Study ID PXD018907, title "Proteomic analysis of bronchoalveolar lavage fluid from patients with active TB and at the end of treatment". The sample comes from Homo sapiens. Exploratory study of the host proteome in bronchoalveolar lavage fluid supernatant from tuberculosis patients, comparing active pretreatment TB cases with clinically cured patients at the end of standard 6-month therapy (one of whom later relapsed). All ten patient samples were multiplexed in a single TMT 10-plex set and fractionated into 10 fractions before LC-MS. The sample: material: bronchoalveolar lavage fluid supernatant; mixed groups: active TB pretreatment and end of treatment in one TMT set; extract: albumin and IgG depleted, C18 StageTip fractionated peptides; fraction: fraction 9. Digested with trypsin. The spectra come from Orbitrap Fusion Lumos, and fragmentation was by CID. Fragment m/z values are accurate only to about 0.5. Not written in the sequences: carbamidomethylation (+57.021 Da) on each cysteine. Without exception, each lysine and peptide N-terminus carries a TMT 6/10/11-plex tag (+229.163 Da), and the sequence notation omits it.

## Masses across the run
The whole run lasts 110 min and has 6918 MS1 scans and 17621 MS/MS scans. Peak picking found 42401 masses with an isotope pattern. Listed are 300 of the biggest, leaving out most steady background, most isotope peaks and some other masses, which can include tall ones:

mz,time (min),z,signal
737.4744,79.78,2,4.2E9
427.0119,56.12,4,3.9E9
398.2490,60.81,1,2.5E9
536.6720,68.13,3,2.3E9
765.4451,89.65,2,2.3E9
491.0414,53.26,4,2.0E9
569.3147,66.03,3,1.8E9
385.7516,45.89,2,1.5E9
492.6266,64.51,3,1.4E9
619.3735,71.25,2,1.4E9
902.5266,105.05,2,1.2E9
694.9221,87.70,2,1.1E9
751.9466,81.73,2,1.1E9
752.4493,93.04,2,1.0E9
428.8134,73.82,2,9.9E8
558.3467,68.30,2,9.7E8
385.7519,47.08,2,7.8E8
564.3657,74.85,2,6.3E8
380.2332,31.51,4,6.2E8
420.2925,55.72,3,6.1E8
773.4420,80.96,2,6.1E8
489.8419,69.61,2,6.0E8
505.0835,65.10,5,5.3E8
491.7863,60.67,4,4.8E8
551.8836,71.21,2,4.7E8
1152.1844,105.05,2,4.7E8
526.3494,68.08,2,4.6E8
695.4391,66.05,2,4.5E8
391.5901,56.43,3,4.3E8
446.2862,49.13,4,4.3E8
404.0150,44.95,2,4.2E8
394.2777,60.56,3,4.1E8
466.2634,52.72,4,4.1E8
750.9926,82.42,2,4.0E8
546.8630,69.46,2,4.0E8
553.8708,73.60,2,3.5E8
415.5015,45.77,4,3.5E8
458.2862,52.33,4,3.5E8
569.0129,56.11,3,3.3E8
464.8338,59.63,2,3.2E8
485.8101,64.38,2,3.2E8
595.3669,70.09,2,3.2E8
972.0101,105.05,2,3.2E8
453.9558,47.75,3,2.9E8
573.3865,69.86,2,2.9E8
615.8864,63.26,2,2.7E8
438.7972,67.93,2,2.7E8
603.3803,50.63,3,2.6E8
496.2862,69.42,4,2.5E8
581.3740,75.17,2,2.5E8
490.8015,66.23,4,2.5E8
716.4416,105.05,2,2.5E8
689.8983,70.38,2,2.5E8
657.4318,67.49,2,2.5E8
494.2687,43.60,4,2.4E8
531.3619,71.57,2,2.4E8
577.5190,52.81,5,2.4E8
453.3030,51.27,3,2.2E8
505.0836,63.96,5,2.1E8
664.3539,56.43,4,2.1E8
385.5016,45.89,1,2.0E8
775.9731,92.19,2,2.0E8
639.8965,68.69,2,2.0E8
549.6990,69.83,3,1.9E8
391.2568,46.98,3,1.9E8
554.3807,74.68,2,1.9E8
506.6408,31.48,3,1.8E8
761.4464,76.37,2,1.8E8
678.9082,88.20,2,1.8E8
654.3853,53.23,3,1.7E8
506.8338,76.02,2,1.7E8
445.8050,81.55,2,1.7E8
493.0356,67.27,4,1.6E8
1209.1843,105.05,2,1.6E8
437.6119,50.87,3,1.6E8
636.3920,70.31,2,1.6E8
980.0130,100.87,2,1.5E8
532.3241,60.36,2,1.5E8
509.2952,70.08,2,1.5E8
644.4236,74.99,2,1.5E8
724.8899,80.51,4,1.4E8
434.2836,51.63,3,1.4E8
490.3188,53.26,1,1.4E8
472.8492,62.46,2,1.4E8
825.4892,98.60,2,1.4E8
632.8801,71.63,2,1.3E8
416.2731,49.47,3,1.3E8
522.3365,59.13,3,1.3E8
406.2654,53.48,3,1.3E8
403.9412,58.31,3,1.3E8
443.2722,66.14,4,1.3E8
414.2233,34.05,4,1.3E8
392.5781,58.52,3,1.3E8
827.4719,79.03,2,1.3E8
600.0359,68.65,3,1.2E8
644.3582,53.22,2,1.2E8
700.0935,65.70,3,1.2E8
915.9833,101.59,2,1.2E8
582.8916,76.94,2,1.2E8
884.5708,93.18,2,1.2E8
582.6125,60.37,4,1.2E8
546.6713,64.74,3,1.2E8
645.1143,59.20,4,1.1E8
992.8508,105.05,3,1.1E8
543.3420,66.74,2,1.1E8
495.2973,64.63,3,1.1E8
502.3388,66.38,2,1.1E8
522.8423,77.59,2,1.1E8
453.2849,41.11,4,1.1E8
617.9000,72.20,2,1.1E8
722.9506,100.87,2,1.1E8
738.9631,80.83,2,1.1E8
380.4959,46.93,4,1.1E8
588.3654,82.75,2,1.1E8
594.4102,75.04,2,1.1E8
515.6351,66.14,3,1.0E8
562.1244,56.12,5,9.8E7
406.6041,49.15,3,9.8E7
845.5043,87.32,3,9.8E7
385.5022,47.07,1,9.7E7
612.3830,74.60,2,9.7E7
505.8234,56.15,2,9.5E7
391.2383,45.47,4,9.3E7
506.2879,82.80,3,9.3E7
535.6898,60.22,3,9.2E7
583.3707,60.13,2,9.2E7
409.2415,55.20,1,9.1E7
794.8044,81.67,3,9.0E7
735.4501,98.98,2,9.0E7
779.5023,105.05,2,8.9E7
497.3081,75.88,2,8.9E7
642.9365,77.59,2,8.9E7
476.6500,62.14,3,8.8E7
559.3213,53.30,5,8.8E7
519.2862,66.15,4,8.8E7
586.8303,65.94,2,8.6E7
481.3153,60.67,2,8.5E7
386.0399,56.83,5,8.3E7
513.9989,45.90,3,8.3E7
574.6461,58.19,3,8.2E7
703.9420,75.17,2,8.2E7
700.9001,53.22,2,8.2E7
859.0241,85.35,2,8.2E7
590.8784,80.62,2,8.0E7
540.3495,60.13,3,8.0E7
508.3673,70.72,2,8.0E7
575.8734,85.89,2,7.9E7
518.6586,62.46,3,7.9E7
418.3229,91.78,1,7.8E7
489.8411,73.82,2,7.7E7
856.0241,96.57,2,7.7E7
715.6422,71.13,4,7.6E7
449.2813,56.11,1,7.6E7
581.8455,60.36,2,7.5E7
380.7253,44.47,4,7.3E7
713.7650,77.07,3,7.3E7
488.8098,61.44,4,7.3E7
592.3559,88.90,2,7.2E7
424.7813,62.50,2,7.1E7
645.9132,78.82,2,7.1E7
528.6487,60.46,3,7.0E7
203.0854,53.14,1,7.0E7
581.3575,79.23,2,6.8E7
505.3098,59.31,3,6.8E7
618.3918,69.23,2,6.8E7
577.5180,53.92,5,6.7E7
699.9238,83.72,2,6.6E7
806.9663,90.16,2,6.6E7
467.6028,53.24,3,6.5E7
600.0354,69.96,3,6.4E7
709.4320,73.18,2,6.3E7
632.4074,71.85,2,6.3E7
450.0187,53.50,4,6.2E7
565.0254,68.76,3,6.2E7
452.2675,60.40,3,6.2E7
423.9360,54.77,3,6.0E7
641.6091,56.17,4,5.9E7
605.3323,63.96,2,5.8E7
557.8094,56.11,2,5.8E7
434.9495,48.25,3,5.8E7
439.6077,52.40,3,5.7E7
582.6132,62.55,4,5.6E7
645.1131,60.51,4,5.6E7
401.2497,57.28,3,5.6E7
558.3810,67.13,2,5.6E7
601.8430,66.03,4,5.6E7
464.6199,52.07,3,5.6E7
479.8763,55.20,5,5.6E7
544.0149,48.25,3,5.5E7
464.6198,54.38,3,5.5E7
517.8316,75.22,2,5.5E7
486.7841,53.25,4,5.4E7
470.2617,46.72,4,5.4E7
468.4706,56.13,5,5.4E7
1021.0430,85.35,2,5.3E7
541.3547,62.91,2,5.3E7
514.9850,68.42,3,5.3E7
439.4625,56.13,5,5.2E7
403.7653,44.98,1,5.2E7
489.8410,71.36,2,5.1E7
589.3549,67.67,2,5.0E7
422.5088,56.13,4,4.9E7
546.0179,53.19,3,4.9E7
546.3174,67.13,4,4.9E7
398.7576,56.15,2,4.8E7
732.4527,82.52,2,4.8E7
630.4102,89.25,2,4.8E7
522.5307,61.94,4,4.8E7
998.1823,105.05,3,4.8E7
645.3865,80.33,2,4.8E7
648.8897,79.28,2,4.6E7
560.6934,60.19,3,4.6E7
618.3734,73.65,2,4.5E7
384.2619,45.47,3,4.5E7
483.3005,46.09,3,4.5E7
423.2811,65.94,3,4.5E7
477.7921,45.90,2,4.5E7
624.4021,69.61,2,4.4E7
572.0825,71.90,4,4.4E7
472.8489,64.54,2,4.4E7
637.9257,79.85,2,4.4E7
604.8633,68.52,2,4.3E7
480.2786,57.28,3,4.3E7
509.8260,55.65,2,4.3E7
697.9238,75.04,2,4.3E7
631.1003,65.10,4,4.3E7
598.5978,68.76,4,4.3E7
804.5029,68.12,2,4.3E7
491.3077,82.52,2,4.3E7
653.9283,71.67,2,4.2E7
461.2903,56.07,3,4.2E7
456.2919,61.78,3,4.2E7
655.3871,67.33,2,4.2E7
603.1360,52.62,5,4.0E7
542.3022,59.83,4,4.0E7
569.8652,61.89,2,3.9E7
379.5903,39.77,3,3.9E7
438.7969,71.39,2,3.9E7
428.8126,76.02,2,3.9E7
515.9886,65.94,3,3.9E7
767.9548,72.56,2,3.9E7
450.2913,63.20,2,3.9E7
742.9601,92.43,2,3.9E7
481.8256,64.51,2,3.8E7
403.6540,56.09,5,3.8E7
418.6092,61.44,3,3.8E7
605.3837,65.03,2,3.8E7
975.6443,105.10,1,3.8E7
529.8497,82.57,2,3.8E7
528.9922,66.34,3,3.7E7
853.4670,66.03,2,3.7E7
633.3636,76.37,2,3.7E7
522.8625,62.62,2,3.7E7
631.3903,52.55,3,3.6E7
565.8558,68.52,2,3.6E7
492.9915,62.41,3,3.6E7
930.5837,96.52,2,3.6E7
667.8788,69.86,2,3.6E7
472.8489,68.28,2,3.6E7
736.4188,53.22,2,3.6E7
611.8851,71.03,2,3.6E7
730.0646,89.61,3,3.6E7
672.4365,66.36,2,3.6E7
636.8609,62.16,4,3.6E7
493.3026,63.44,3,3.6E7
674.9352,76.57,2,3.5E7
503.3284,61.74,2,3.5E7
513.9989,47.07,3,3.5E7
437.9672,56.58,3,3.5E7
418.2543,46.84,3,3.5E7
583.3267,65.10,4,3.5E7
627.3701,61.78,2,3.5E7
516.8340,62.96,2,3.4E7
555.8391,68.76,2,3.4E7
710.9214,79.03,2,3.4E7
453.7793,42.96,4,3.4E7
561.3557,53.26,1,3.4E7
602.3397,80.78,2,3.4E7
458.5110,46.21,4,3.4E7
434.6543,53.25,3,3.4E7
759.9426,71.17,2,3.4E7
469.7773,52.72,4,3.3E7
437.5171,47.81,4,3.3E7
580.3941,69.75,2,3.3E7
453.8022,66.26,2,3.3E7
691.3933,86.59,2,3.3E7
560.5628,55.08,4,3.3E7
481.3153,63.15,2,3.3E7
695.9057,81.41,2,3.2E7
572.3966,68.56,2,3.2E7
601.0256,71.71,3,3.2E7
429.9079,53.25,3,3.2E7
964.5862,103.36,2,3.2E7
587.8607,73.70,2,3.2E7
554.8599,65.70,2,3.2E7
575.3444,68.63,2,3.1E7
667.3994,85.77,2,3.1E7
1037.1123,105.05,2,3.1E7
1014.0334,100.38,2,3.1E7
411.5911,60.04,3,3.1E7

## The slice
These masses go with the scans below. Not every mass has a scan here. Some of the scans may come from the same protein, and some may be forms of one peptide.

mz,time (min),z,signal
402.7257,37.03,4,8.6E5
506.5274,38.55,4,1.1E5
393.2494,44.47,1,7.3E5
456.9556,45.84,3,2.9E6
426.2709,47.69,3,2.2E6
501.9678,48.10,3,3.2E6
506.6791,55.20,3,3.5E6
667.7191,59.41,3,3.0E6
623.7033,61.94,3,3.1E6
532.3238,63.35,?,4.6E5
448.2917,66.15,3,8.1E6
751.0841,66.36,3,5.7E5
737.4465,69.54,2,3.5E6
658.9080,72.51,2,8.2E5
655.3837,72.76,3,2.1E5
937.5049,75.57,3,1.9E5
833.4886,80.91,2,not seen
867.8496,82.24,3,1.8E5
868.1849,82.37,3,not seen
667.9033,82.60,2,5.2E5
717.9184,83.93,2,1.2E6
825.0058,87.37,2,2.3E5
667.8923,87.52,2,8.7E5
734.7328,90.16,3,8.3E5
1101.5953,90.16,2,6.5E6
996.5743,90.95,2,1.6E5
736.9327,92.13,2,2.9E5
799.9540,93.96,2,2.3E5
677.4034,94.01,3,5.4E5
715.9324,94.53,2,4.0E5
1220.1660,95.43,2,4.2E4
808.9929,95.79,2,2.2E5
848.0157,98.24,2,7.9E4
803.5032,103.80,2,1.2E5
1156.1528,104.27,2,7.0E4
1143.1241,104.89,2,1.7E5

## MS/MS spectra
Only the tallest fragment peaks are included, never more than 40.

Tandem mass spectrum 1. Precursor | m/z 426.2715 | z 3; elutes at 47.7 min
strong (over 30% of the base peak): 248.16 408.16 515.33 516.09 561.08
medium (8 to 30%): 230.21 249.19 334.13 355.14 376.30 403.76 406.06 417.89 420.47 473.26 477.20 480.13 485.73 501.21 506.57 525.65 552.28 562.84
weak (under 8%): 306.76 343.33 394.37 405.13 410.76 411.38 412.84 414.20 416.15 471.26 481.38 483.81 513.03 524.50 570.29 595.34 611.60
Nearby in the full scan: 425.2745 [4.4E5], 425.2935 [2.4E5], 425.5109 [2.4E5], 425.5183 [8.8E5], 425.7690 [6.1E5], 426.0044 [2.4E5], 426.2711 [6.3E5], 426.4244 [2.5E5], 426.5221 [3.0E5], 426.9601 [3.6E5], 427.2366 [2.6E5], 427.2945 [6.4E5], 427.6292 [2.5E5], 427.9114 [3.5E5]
Likeliest peptide: RITEATK [25%]
From: Kininogen-1 (KNG1, P01042), if the peptide is right
Ions assigned:
376.30 y1
477.20 y2
481.38 b2-18
420.47 prec-18^3+

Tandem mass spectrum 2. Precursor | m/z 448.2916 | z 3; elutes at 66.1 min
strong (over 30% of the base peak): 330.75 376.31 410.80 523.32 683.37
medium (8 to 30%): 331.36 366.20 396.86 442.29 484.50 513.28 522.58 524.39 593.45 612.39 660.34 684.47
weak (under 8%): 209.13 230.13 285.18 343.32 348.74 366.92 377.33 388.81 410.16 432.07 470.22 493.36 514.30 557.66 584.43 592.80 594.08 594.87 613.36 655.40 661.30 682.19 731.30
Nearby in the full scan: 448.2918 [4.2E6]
Likeliest peptide: LLGVAHFK [99%]
From: Pigment epithelium-derived factor (SERPINF1, P36955)
Ions assigned:
376.31 y1
523.32 y2
660.34 y3
330.75 y3^2+
731.30 y4
366.20 y4^2+
343.32 b1
513.28 b3
612.39 b4
683.37 b5
410.80 b6^2+
484.50 b7^2+
442.29 prec-18^3+
377.33 y1 M+1
514.30 b3 M+1
524.39 y2 M+1
613.36 b4 M+1
661.30 y3 M+1
684.47 b5 M+1

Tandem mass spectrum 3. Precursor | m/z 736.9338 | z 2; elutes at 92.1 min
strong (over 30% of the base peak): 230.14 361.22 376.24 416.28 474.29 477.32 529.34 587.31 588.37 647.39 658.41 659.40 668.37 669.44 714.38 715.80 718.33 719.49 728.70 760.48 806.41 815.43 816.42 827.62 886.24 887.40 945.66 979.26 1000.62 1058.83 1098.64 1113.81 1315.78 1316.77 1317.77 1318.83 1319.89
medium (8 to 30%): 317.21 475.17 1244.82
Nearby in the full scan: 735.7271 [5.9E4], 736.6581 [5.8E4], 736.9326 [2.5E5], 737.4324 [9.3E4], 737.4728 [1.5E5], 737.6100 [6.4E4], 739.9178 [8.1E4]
Likeliest peptide: MLLAFYEK [99%]
From: Fucose-1-phosphate guanylyltransferase (FPGT, O14772)
Ions assigned:
376.24 y1
668.37 y3
815.43 y4
361.22 b1
474.29 b2
587.31 b3
658.41 b4

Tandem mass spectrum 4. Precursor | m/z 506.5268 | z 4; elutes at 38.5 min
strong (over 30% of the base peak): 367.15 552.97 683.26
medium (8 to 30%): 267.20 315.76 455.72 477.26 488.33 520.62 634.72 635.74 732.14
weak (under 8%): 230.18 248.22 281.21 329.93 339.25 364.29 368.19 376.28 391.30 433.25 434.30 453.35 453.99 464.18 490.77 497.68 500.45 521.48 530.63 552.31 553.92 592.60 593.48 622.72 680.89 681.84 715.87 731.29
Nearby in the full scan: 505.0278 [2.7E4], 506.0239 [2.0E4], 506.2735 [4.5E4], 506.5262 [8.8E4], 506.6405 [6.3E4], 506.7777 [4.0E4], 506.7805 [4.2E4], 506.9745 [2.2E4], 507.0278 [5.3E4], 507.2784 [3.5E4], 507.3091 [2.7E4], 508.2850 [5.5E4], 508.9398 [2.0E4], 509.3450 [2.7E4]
Likeliest peptide: none found

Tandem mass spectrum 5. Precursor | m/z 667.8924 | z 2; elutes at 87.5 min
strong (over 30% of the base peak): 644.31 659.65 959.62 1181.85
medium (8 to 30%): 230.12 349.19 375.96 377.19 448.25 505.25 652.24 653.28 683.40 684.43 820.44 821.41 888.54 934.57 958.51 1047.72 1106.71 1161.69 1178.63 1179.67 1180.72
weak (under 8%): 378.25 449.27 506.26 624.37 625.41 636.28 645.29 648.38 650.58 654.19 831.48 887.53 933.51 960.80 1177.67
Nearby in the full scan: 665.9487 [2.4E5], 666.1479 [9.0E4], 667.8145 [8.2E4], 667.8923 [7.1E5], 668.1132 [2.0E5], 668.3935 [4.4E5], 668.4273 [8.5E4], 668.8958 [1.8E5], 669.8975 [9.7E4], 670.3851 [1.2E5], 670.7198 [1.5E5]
Likeliest peptide: FAGFPALINR [99%]
From: Maltase-glucoamylase (MGAM, O43451)
Ions assigned:
683.40 y6
887.53 y8
958.51 y9
377.19 b1
448.25 b2
505.25 b3
652.24 b4
820.44 b6
933.51 b7
349.19 a1
624.37 a4

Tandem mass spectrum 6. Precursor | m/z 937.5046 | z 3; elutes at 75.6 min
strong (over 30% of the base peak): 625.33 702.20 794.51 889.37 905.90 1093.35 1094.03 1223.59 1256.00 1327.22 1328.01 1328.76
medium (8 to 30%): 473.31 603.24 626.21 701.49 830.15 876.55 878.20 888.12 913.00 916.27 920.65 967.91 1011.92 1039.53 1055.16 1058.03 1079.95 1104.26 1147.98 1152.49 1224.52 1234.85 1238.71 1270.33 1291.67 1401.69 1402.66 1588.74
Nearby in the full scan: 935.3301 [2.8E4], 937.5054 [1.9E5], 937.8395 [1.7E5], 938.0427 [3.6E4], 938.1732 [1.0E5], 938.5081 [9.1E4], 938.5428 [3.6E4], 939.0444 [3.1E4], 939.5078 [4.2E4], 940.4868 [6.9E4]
Likeliest peptide: ASQSVSSYLAWYQQKPGQAPR [99%]
From: Immunoglobulin kappa variable 3D-11 (IGKV3D-11, A0A0A0MRZ8) (or a close relative)
Ions assigned:
625.33 y6
1238.71 y9
1401.69 y10
701.49 y10^2+
794.51 y11^2+
830.15 y12^2+
967.91 y14^2+
1011.92 y15^2+
1055.16 y16^2+
1147.98 y18^2+
1256.00 y20^2+
603.24 b4
702.20 b5
1039.53 b8
1152.49 b9
1223.59 b10
1094.03 b15^2+
1234.85 b18^2+
1270.33 b19^2+
905.90 b14-18^2+
626.21 y6 M+1
1224.52 b10 M+1
1402.66 y10 M+1

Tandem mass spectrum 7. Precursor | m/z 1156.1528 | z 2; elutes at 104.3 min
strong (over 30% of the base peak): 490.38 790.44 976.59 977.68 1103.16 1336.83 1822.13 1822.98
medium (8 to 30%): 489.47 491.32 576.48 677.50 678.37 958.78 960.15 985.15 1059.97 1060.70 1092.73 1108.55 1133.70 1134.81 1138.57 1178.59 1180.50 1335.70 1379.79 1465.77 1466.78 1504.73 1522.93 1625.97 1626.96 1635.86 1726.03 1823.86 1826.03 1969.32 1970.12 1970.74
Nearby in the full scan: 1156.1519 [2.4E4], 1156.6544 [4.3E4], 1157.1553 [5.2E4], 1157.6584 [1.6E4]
Likeliest peptide: IFPVCSSLSDSVITSLK [99%]
From: Fucose-1-phosphate guanylyltransferase (FPGT, O14772)
Ions assigned:
489.47 y2
576.48 y3
677.50 y4
790.44 y5
976.59 y7
1178.59 y9
1465.77 y12
1625.97 y13
1822.13 y15
985.15 y16^2+
490.38 b2
1133.70 b8
1335.70 b10
1822.98 b15
1823.86 b15 M+1

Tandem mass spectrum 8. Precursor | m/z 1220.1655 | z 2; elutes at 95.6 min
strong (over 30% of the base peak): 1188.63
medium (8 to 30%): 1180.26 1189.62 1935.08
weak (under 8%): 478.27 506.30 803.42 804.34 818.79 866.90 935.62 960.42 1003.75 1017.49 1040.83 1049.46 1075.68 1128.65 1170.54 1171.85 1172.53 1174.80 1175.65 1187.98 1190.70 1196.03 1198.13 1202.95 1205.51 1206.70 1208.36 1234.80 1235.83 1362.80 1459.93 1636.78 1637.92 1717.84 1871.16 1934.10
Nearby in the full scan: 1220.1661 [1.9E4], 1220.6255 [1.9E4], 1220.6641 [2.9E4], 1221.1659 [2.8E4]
Likeliest peptide: IYPTVNCQPLGM(ox)ISLMK [75%]; alternatively IYPTVNCQPLGMISLM(ox)K [15%]
From: Kininogen-1 (KNG1, P01042)
Ions assigned, assuming the first:
1234.80 y9
1362.80 y10
1636.78 y12
1934.10 y15
506.30 b2
1205.51 b8
1717.84 y13-18
1188.63 b8-17
478.27 a2
1049.46 a7
1189.62 b8-17 M+1
1206.70 b8 M+1
1235.83 y9 M+1

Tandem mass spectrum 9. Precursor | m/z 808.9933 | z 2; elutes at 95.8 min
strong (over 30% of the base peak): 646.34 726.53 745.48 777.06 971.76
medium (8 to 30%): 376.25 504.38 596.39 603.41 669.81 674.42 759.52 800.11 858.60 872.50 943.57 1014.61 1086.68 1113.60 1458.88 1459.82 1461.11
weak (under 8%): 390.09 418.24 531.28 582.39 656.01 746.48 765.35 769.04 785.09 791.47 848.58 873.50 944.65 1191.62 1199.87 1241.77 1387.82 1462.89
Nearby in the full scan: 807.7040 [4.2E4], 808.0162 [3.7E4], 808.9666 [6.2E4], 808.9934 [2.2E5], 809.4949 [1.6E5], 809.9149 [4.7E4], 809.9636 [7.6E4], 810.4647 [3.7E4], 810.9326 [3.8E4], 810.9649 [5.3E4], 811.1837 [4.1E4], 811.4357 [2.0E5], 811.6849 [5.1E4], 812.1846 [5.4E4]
Likeliest peptide: GMIDLIAAVQK [99%]
From: Receptor-type tyrosine-protein phosphatase epsilon (PTPRE, P23469)
Ions assigned:
376.25 y1
504.38 y2
603.41 y3
674.42 y4
745.48 y5
858.60 y6
971.76 y7
1086.68 y8
1199.87 y9
418.24 b2
531.28 b3
646.34 b4
759.52 b5
872.50 b6
943.57 b7
1014.61 b8
1113.60 b9
1241.77 b10
800.11 prec-18^2+
746.48 y5 M+1
873.50 b6 M+1
944.65 b7 M+1

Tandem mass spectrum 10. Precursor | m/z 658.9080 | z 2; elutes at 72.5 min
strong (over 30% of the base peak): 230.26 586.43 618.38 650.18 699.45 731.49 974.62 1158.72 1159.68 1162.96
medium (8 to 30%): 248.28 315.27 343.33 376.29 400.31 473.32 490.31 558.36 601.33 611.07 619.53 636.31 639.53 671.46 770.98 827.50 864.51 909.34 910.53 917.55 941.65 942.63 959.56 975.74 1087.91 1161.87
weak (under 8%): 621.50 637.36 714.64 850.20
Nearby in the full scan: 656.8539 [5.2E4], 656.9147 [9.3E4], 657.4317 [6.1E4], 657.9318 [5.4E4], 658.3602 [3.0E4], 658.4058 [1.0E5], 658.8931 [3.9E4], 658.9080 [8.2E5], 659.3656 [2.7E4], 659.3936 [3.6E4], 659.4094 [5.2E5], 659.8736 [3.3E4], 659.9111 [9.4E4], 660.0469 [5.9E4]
Likeliest peptide: LGWIQNK [99%]
From: Filamin-A (FLNA, P21333) (or a close relative)
Ions assigned:
376.29 y1
490.31 y2
618.38 y3
731.49 y4
917.55 y5
974.62 y6
343.33 b1
400.31 b2
586.43 b3
699.45 b4
827.50 b5
941.65 b6
473.32 y2-17
601.33 y3-17
714.64 y4-17
315.27 a1
558.36 a3
671.46 a4
650.18 prec-18^2+
619.53 y3 M+1
942.63 b6 M+1
975.74 y6 M+1

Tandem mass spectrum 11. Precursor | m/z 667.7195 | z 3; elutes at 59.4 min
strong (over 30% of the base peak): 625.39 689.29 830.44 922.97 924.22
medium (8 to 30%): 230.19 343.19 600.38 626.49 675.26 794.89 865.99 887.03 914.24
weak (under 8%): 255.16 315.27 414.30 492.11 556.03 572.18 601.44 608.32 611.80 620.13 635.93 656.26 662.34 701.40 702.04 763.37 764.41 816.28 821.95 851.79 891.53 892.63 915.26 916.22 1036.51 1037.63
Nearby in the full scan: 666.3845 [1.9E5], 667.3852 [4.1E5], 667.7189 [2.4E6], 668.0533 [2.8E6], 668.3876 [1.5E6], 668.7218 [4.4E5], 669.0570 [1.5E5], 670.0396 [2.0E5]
Against scan 6, the neutral mass is about 809.36 Da lighter. Shared peaks include that scan's y6, y10^2+ and y11^2+. Shifted by that mass, divided by the ion's charge: that scan's b10 to 414.30 (b2 here), b15^2+ to 689.29 (b7^2+ here), b19^2+ to 865.99 (b11^2+ here).
Likeliest peptide: LAWYQQKPGQAPR [99%]
From: Immunoglobulin kappa variable 3D-11 (IGKV3D-11, A0A0A0MRZ8) (or a close relative)
Ions assigned:
343.19 y3
625.39 y6
556.03 y8^2+
620.13 y9^2+
701.40 y10^2+
794.89 y11^2+
414.30 b2
600.38 b3
763.37 b4
891.53 b5
689.29 b7^2+
865.99 b11^2+
914.24 b12^2+
255.16 y2-17
608.32 y6-17
315.27 a1
830.44 y12^2+ or b10^2+
601.44 b3 M+1
626.49 y6 M+1
764.41 b4 M+1

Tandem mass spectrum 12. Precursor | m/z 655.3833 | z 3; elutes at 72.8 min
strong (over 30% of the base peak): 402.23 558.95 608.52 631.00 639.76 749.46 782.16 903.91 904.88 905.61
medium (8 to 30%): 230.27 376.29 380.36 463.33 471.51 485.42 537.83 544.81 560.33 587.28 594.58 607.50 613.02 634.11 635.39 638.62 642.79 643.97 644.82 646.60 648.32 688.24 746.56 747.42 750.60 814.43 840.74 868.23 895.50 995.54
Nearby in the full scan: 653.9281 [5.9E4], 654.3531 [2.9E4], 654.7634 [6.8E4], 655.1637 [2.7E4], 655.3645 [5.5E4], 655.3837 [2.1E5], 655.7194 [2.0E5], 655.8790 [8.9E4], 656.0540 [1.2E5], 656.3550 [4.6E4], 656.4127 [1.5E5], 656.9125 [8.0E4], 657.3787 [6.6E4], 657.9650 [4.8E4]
Likeliest peptide: GDKPIFVPLSNYR [99%]
From: Napsin-A (NAPSA, O96009)
Ions assigned:
749.46 y6
995.54 y8
782.16 y11^2+
560.33 y12^3+
402.23 b2
380.36 b3^2+
485.42 b5^2+
558.95 b6^2+
608.52 b7^2+
814.43 b11^2+
895.50 b12^2+
635.39 y5-17
750.60 y6 M+1

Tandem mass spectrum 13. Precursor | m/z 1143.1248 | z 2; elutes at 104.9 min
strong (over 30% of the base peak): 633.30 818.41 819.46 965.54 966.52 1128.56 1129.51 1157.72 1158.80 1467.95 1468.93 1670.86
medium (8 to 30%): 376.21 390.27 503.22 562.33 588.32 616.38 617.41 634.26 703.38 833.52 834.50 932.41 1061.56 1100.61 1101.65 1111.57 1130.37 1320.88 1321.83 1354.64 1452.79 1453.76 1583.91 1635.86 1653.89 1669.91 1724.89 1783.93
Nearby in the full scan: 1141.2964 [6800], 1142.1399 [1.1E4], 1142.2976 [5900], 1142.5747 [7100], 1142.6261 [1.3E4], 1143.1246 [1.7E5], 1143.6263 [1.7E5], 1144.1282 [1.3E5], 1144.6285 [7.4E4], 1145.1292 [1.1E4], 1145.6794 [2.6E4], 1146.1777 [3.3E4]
Likeliest peptide: CLISDFYPGAVTVAWK [99%]
From: Immunoglobulin lambda-1 light chain (P0DOX8) (or a close relative)
Ions assigned:
376.21 y1
562.33 y2
633.30 y3
833.52 y5
932.41 y6
1157.72 y9
1320.88 y10
1467.95 y11
1669.91 y13
390.27 b1
503.22 b2
616.38 b3
703.38 b4
818.41 b5
965.54 b6
1128.56 b7
1452.79 b11
1111.57 b7-17
1635.86 b13-17
588.32 a3
1100.61 a7
617.41 b3 M+1
634.26 y3 M+1
819.46 b5 M+1
1321.83 y10 M+1

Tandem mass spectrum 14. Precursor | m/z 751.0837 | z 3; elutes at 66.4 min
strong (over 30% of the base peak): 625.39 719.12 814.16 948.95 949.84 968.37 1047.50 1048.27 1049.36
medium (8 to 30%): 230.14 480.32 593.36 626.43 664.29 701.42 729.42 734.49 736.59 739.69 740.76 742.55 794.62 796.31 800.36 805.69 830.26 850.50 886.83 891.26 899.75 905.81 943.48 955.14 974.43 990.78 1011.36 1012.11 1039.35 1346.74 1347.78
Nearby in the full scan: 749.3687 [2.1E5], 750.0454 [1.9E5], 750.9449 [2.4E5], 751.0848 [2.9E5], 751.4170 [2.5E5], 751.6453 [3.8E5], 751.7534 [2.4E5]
Against scan 11, the neutral mass is about 250.09 Da heavier. Recurring here: that scan's y6, y10^2+ and y11^2+. Moved by the same mass, divided by the ion's charge: scan 11's b2 to 664.29 (b4 here), b3 to 850.50 (b5 here), b7^2+ to 814.16 (b9^2+ here), b11^2+ to 990.78 (b13^2+ here), b12^2+ to 1039.35 (b14^2+ here).
Likeliest peptide: SYLAWYQQKPGQAPR [99%]
From: Immunoglobulin kappa variable 3D-11 (IGKV3D-11, A0A0A0MRZ8) (or a close relative)
Ions assigned:
625.39 y6
701.42 y10^2+
794.62 y11^2+
830.26 y12^2+
886.83 y13^2+
968.37 y14^2+
480.32 b2
593.36 b3
664.29 b4
850.50 b5
814.16 b9^2+
891.26 b11^2+
955.14 b12^2+
990.78 b13^2+
1039.35 b14^2+
626.43 y6 M+1

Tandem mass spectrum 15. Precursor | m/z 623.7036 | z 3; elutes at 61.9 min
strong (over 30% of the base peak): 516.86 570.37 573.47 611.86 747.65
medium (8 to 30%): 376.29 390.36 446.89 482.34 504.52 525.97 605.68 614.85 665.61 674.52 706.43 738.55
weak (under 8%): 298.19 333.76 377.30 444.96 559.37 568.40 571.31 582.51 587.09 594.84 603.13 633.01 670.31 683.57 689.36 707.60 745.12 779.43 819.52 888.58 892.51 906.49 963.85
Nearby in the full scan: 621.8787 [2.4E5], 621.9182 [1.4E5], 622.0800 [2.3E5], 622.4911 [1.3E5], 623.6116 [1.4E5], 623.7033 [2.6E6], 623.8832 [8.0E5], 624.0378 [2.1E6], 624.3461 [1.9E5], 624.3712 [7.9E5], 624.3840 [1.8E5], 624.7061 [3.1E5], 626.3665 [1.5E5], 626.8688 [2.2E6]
Likeliest peptide: NHNALLASLTTQK [99%]
From: Attractin (ATRN, O75882)
Ions assigned:
376.29 y1
504.52 y2
605.68 y3
706.43 y4
819.52 y5
906.49 y6
333.76 b4^2+
779.43 b5
390.36 b5^2+
892.51 b6
446.89 b6^2+
482.34 b7^2+
525.97 b8^2+
582.51 b9^2+
633.01 b10^2+
683.57 b11^2+
747.65 b12^2+
888.58 y6-18
516.86 b8-18^2+
573.47 b9-18^2+
674.52 b11-18^2+
738.55 b12-18^2+
377.30 y1 M+1
707.60 y4 M+1

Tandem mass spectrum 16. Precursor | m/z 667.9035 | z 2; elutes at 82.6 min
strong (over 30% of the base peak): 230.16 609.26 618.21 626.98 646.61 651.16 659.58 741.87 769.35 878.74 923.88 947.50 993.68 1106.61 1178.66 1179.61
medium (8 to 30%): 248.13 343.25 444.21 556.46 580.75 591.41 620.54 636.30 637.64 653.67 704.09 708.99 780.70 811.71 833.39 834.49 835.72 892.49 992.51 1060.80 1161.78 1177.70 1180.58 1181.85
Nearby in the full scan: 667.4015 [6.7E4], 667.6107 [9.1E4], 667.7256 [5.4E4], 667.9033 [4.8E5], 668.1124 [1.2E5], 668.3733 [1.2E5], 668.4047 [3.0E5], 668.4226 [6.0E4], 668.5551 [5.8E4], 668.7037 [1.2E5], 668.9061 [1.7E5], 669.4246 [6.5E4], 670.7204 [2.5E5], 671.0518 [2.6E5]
Likeliest peptide: LTFNQLLTR [90%]
From: Transmembrane channel-like protein 5 (TMC5, Q6UXY8)
Ions assigned:
992.51 y8
343.25 b1
444.21 b2
591.41 b3
833.39 b5

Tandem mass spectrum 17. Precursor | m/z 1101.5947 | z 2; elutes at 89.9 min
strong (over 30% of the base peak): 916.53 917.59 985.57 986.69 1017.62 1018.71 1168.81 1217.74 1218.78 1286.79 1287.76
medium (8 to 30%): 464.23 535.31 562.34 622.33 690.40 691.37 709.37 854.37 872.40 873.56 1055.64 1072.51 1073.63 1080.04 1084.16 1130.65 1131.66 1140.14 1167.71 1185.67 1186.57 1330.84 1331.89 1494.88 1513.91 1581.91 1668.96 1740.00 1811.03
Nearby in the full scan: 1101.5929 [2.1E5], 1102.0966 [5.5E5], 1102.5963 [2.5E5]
Likeliest peptide: YAASSYLSLTPEQWK [99%]
From: Immunoglobulin lambda-1 light chain (P0DOX8) (or a close relative)
Ions assigned:
562.34 y2
690.40 y3
916.53 y5
1017.62 y6
1130.65 y7
1217.74 y8
1330.84 y9
464.23 b2
535.31 b3
622.33 b4
709.37 b5
872.40 b6
985.57 b7
1072.51 b8
1185.67 b9
1286.79 b10
854.37 b6-18
1167.71 b9-18
1494.88 b12-18
917.59 y5 M+1
986.69 b7 M+1

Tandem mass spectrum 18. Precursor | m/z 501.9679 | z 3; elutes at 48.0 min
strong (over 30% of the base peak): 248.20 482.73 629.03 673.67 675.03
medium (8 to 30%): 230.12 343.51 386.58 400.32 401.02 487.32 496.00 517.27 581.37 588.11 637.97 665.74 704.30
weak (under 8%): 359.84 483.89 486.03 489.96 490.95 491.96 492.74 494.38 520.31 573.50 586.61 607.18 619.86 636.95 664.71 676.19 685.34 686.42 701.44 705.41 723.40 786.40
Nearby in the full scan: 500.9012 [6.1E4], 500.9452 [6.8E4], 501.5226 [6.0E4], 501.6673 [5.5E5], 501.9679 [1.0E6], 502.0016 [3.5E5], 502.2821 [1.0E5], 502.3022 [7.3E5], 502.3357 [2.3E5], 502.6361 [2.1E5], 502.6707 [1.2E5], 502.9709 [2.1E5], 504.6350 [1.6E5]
Likeliest peptide: not identified

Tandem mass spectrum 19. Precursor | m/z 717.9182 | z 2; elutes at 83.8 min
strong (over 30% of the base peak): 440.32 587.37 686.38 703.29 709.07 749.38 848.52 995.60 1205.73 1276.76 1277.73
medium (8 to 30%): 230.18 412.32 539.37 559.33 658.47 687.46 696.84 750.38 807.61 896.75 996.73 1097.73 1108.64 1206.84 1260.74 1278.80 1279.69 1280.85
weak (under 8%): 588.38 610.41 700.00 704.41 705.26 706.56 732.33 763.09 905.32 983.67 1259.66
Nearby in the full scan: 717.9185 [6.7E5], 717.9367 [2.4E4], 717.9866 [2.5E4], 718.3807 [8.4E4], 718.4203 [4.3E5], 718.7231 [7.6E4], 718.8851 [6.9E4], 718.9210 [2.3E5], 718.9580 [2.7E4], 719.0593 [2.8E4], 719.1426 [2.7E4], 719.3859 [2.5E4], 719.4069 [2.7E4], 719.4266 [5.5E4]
Likeliest peptide: PIFVPLSNYR [99%]
From: Napsin-A (NAPSA, O96009)
Ions assigned:
539.37 y4
749.38 y6
848.52 y7
995.60 y8
1108.64 y9
440.32 b2
587.37 b3
686.38 b4
896.75 b6
983.67 b7
1097.73 b8
1260.74 b9
732.33 y6-17
412.32 a2
559.33 a3
658.47 a4
709.07 prec-18^2+
588.38 b3 M+1
687.46 b4 M+1
750.38 y6 M+1
996.73 y8 M+1

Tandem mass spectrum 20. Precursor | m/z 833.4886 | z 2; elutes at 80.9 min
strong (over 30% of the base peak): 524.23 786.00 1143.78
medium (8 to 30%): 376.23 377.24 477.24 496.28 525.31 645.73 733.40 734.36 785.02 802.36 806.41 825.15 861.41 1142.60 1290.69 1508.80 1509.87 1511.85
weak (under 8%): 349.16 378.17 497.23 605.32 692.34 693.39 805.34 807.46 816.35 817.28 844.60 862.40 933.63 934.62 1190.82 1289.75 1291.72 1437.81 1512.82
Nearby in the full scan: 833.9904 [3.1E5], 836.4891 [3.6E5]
Likeliest peptide: FFPALQGAQTK [99%]
From: Tryptophan--tRNA ligase, cytoplasmic (WARS1, P23381)
Ions assigned:
376.23 y1
477.24 y2
605.32 y3
733.40 y5
861.41 y6
1142.60 y9
1289.75 y10
377.24 b1
524.23 b2
692.34 b4
805.34 b5
933.63 b6
1290.69 b10
349.16 a1
496.28 a2
378.17 b1 M+1
525.31 b2 M+1
734.36 y5 M+1
1291.72 b10 M+1

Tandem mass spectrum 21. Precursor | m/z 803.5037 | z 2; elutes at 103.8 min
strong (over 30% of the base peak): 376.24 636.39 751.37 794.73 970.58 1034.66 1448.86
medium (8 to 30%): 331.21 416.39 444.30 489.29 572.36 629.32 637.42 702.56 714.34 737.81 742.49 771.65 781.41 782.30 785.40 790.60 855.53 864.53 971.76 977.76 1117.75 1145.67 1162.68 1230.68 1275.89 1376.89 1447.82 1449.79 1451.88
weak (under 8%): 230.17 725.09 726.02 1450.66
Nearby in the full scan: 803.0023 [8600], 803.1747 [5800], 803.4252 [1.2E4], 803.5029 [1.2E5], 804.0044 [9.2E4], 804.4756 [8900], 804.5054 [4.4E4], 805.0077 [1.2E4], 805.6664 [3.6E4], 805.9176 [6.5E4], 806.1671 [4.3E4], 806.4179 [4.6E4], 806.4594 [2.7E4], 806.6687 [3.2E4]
Likeliest peptide: TIQGLIDFIK [99%]
From: Ubiquitin-like protein ATG12 (ATG12, O94817)
Ions assigned:
376.24 y1
636.39 y3
751.37 y4
864.53 y5
977.76 y6
1034.66 y7
1162.68 y8
1275.89 y9
331.21 b1
444.30 b2
572.36 b3
629.32 b4
742.49 b5
855.53 b6
970.58 b7
1117.75 b8
1230.68 b9
1145.67 y8-17
416.39 a2
489.29 y2 or y6^2+
794.73 prec-18^2+
637.42 y3 M+1
971.76 b7 M+1

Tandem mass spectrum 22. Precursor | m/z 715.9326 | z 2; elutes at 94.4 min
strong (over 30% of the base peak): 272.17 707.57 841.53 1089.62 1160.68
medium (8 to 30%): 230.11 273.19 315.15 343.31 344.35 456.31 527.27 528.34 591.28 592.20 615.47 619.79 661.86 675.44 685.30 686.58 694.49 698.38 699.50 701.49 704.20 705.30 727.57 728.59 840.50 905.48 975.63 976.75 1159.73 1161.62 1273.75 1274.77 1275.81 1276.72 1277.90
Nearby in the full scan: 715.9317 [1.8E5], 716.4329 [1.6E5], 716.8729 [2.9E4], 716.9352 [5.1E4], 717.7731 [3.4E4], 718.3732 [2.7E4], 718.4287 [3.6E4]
Likeliest peptide: LIASLIPMTSR [98%]
From: Transmembrane channel-like protein 5 (TMC5, Q6UXY8)
Ions assigned:
591.28 y5
704.20 y6
975.63 y9
343.31 b1
456.31 b2
527.27 b3
727.57 b5
840.50 b6
315.15 a1

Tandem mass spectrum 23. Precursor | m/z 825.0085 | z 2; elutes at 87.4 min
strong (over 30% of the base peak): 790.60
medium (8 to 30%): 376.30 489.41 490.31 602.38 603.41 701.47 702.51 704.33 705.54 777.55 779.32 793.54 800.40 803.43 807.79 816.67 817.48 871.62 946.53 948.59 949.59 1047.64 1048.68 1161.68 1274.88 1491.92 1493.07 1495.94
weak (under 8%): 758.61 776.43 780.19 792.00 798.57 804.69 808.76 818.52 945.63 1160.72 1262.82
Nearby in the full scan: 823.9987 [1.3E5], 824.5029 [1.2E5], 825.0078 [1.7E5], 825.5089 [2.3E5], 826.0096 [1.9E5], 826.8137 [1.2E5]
Likeliest peptide: SATIVMLTNLK [99%]
From: Receptor-type tyrosine-protein phosphatase epsilon (PTPRE, P23469)
Ions assigned:
376.30 y1
489.41 y2
603.41 y3
704.33 y4
948.59 y6
1047.64 y7
602.38 b4
701.47 b5
945.63 b7

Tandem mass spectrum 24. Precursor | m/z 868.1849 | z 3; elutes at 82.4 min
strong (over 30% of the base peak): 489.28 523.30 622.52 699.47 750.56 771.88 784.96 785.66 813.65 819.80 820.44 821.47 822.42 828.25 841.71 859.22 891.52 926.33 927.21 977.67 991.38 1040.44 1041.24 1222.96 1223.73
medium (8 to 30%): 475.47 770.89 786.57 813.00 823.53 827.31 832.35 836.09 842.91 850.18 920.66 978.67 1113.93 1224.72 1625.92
Likeliest peptide: IYNKPPPEGNIVAQVFK as its M+1 isotope [70%]; alternatively IYNKPPPEGN(deam)IVAQVFK [30%]
From: Solute carrier family 15 member 2 (SLC15A2, Q16348)
Ions assigned, assuming the first:
523.30 y2
622.52 y3
750.56 y4
821.47 y5
920.66 y6
813.00 y13^2+
977.67 b4
489.28 b4^2+
699.47 b8^2+
784.96 b10^2+
841.71 b11^2+
1040.44 b15^2+
1113.93 b16^2+
822.42 y5 M+1
978.67 b4 M+1

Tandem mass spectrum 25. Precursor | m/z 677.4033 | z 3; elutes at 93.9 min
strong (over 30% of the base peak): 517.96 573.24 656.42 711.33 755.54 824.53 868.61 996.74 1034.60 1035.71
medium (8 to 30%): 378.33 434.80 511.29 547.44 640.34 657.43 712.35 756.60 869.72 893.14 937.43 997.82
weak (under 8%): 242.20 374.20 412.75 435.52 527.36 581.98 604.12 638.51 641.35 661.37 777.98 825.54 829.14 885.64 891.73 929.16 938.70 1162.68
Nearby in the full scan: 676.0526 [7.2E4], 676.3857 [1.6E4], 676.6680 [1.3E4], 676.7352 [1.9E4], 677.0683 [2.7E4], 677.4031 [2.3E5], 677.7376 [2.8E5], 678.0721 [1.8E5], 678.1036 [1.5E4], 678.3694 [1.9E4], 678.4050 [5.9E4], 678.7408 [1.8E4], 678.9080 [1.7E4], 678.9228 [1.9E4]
Likeliest peptide: ALIEVLQPLIAEHQAR [99%]
From: Tryptophan--tRNA ligase, cytoplasmic (WARS1, P23381)
Ions assigned:
374.20 y3
511.29 y4
640.34 y5
711.33 y6
824.53 y7
412.75 y7^2+
937.43 y8
1034.60 y9
517.96 y9^2+
1162.68 y10
581.98 y10^2+
527.36 b3
656.42 b4
755.54 b5
378.33 b5^2+
868.61 b6
434.80 b6^2+
996.74 b7
547.44 b8^2+
604.12 b9^2+
829.14 b13^2+
893.14 b14^2+
641.35 y5 M+1
657.43 b4 M+1
712.35 y6 M+1
756.60 b5 M+1
825.54 y7 M+1
869.72 b6 M+1
997.82 b7 M+1
1035.71 y9 M+1

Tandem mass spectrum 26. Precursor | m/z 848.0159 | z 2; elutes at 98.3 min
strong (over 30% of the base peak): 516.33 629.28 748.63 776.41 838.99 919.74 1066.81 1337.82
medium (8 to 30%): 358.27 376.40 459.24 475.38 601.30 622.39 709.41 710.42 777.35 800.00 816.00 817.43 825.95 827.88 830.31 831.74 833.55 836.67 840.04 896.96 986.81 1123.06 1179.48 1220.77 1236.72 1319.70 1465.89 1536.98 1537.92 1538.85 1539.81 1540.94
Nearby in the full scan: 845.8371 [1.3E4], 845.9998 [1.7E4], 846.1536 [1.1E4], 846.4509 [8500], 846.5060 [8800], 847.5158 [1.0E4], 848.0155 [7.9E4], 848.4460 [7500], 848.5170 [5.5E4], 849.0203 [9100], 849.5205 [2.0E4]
Likeliest peptide: GATGIFPLSFVK [99%]
From: Neutrophil cytosol factor 4 (NCF4, Q15080)
Ions assigned:
376.40 y1
475.38 y2
622.39 y3
709.41 y4
919.74 y6
1066.81 y7
1179.48 y8
1236.72 y9
1337.82 y10
459.24 b3
516.33 b4
629.28 b5
776.41 b6
1220.77 b10
1319.70 b11
601.30 a5
358.27 b2 or y1-18
838.99 prec-18^2+
710.42 y4 M+1
777.35 b6 M+1

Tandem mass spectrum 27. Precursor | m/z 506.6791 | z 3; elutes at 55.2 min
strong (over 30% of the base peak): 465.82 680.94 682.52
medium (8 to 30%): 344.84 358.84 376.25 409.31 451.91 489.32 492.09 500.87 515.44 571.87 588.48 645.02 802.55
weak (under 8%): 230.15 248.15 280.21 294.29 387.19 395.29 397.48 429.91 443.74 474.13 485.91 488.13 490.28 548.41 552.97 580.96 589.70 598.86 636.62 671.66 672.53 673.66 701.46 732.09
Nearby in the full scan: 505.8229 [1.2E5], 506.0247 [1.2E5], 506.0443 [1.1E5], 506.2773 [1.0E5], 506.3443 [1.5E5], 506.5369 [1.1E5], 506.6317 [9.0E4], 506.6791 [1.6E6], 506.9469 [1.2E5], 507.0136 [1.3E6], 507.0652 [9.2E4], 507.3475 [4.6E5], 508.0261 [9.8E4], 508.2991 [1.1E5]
Likeliest peptide: KETIVLK [85%]; alternatively ETKLVLK [10%]
From: Rho GDP-dissociation inhibitor 2 (ARHGDIB, P52566) (or a close relative)
Ions assigned, assuming the first:
376.25 y1
489.32 y2
588.48 y3
701.46 y4
802.55 y5
294.29 b1^2+
358.84 b2^2+
409.31 b3^2+
465.82 b4^2+
515.44 b5^2+
571.87 b6^2+
500.87 prec-18^3+
490.28 y2 M+1

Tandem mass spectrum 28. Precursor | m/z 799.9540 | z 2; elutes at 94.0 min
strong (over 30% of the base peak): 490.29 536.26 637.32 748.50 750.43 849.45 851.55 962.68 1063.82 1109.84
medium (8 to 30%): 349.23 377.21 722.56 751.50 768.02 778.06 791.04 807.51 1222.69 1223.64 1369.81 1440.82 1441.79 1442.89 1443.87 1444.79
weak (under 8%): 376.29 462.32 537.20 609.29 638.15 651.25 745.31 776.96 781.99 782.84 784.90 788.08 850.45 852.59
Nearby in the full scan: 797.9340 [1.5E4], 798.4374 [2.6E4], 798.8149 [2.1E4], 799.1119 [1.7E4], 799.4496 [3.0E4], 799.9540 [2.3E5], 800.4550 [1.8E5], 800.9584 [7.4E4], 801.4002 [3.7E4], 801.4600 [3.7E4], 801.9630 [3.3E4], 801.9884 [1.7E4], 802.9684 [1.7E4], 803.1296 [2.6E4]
Likeliest peptide: FLFLTPDCK [99%]
From: Kininogen-1 (KNG1, P01042)
Ions assigned:
376.29 y1
536.26 y2
651.25 y3
748.50 y4
849.45 y5
962.68 y6
1109.84 y7
1222.69 y8
377.21 b1
490.29 b2
637.32 b3
750.43 b4
851.55 b5
1063.82 b7
349.23 a1
462.32 a2
609.29 a3
722.56 a4
791.04 prec-18^2+
537.20 y2 M+1
638.15 b3 M+1
751.50 b4 M+1
850.45 y5 M+1
852.59 b5 M+1

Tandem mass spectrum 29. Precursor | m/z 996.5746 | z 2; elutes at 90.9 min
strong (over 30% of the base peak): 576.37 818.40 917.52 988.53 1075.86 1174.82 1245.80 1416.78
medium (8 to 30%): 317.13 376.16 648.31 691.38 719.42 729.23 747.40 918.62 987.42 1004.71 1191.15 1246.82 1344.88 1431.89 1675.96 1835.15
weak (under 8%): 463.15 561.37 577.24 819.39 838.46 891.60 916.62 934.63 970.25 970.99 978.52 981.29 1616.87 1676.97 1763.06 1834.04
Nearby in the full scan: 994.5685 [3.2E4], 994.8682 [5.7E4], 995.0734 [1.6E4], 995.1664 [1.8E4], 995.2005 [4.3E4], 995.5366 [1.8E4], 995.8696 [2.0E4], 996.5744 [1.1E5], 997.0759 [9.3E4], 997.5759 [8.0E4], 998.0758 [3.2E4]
Likeliest peptide: SPFSVAVSPSLDLSK [99%]
From: Filamin-A (FLNA, P21333)
Ions assigned:
376.16 y1
463.15 y2
576.37 y3
691.38 y4
891.60 y6
988.53 y7
1075.86 y8
1174.82 y9
1245.80 y10
1344.88 y11
1431.89 y12
1675.96 y14
838.46 y14^2+
317.13 b1
561.37 b3
648.31 b4
747.40 b5
818.40 b6
917.52 b7
1004.71 b8
1416.78 b12
1616.87 b14
719.42 a5
987.42 prec-18^2+
577.24 y3 M+1
819.39 b6 M+1
918.62 b7 M+1
1246.82 y10 M+1
1676.97 y14 M+1

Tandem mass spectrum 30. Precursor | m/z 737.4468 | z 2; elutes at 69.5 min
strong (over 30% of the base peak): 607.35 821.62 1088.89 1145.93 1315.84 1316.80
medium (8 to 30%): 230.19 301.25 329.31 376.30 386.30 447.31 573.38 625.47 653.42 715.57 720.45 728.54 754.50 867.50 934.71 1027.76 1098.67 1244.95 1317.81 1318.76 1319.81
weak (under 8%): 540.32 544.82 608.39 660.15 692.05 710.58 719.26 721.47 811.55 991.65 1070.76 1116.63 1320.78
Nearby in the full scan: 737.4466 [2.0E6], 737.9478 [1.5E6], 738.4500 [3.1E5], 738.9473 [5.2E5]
Likeliest peptide: VGPGLTLCAK [99%]
From: Napsin-A (NAPSA, O96009)
Ions assigned:
376.30 y1
447.31 y2
607.35 y3
720.45 y4
821.62 y5
934.71 y6
991.65 y7
1088.89 y8
544.82 y8^2+
1145.93 y9
573.38 y9^2+
329.31 b1
386.30 b2
540.32 b4
653.42 b5
754.50 b6
867.50 b7
1027.76 b8
1098.67 b9
301.25 a1
625.47 a5
728.54 prec-18^2+
608.39 y3 M+1
721.47 y4 M+1

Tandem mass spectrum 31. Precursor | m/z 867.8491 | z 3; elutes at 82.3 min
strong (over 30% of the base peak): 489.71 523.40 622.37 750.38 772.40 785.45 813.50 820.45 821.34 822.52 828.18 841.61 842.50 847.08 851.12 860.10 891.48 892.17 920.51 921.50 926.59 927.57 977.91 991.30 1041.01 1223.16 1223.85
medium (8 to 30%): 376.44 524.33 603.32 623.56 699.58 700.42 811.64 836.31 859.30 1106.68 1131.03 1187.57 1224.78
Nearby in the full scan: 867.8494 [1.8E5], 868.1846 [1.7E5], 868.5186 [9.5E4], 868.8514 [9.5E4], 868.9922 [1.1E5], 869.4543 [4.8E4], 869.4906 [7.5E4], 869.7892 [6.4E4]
Likeliest peptide: IYNKPPPEGNIVAQVFK [99%]
From: Solute carrier family 15 member 2 (SLC15A2, Q16348)
Ions assigned:
376.44 y1
523.40 y2
622.37 y3
750.38 y4
920.51 y6
841.61 b11^2+
891.48 b12^2+
926.59 b13^2+
1187.57 y9-17
603.32 b3-17 or y9^2+
699.58 b8^2+ or y15^3+

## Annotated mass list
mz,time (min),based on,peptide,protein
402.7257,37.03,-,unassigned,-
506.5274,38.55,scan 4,unassigned,-
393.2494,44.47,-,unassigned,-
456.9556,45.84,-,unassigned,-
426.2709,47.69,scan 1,RITEATK (only a guess),"KNG1, if the peptide is right"
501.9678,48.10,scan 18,unassigned,-
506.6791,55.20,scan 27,KETIVLK,ARHGDIB (or a close relative)
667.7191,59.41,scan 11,LAWYQQKPGQAPR,IGKV3D-11 (or a close relative)
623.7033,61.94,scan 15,NHNALLASLTTQK,ATRN
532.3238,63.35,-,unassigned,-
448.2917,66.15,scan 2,LLGVAHFK,SERPINF1
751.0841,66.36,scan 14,SYLAWYQQKPGQAPR,IGKV3D-11 (or a close relative)
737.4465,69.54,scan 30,VGPGLTLCAK,NAPSA
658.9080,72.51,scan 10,LGWIQNK,FLNA (or a close relative)
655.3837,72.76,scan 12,GDKPIFVPLSNYR,NAPSA
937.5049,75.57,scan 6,ASQSVSSYLAWYQQKPGQAPR,IGKV3D-11 (or a close relative)
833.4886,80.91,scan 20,FFPALQGAQTK,WARS1
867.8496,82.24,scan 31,IYNKPPPEGNIVAQVFK,SLC15A2
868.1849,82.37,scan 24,IYNKPPPEGNIVAQVFK as its M+1 isotope (uncertain),SLC15A2
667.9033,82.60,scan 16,LTFNQLLTR,TMC5
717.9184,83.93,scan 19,PIFVPLSNYR,NAPSA
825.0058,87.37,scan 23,SATIVMLTNLK,PTPRE
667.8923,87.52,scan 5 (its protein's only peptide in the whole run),FAGFPALINR,MGAM (rests on one peptide)
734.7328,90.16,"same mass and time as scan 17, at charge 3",YAASSYLSLTPEQWK,Immunoglobulin lambda-1 light chain (P0DOX8) (or a close relative)
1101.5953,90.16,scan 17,YAASSYLSLTPEQWK,Immunoglobulin lambda-1 light chain (P0DOX8) (or a close relative)
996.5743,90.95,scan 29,SPFSVAVSPSLDLSK,FLNA
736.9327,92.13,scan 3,MLLAFYEK,FPGT
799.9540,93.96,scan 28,FLFLTPDCK,KNG1
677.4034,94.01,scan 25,ALIEVLQPLIAEHQAR,WARS1
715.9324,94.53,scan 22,LIASLIPMTSR,TMC5
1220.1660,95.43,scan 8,IYPTVNCQPLGM(ox)ISLMK (site uncertain),KNG1
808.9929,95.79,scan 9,GMIDLIAAVQK,PTPRE
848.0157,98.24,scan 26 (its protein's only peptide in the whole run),GATGIFPLSFVK,NCF4 (rests on one peptide)
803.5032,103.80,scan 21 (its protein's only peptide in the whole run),TIQGLIDFIK,ATG12 (rests on one peptide)
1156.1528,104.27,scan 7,IFPVCSSLSDSVITSLK,FPGT
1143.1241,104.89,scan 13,CLISDFYPGAVTVAWK,Immunoglobulin lambda-1 light chain (P0DOX8) (or a close relative)

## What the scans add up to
- Scans 3 and 7: 2 peptides of Fucose-1-phosphate guanylyltransferase (FPGT, O14772). These scans cover residues 296-303 and 540-556 of its 607 residues.
- Scans 6, 11 and 14: 3 peptides of Immunoglobulin kappa variable 3D-11 (IGKV3D-11, A0A0A0MRZ8). These scans cover residues 45-65 of its 115 residues. Each could also come from a close relative.
- Scans 8 and 28: 2 peptides of Kininogen-1 (KNG1, P01042). These scans cover residues 211-219 and 364-380 of its 644 residues. Scan 1 may belong here too.
- Scans 9 and 23: 2 peptides of Receptor-type tyrosine-protein phosphatase epsilon (PTPRE, P23469). These scans cover residues 227-237 and 606-616 of its 700 residues.
- Scans 10 and 29: 2 peptides of Filamin-A (FLNA, P21333). These scans cover residues 173-179 and 959-973 of its 2647 residues. 1 of the peptides could also come from a close relative.
- Scans 12, 19 and 30: 3 peptides of Napsin-A (NAPSA, O96009). These scans cover residues 62-74 and 267-276 of its 420 residues.
- Scans 13 and 17: 2 peptides of Immunoglobulin lambda-1 light chain (P0DOX8). These scans cover residues 138-153 and 176-190 of its 216 residues. Each could also come from a close relative.
- Scans 16 and 22: 2 peptides of Transmembrane channel-like protein 5 (TMC5, Q6UXY8). These scans cover residues 353-363 and 607-615 of its 1006 residues.
- Scans 20 and 25: 2 peptides of Tryptophan--tRNA ligase, cytoplasmic (WARS1, P23381). These scans cover residues 339-349 and 433-448 of its 471 residues.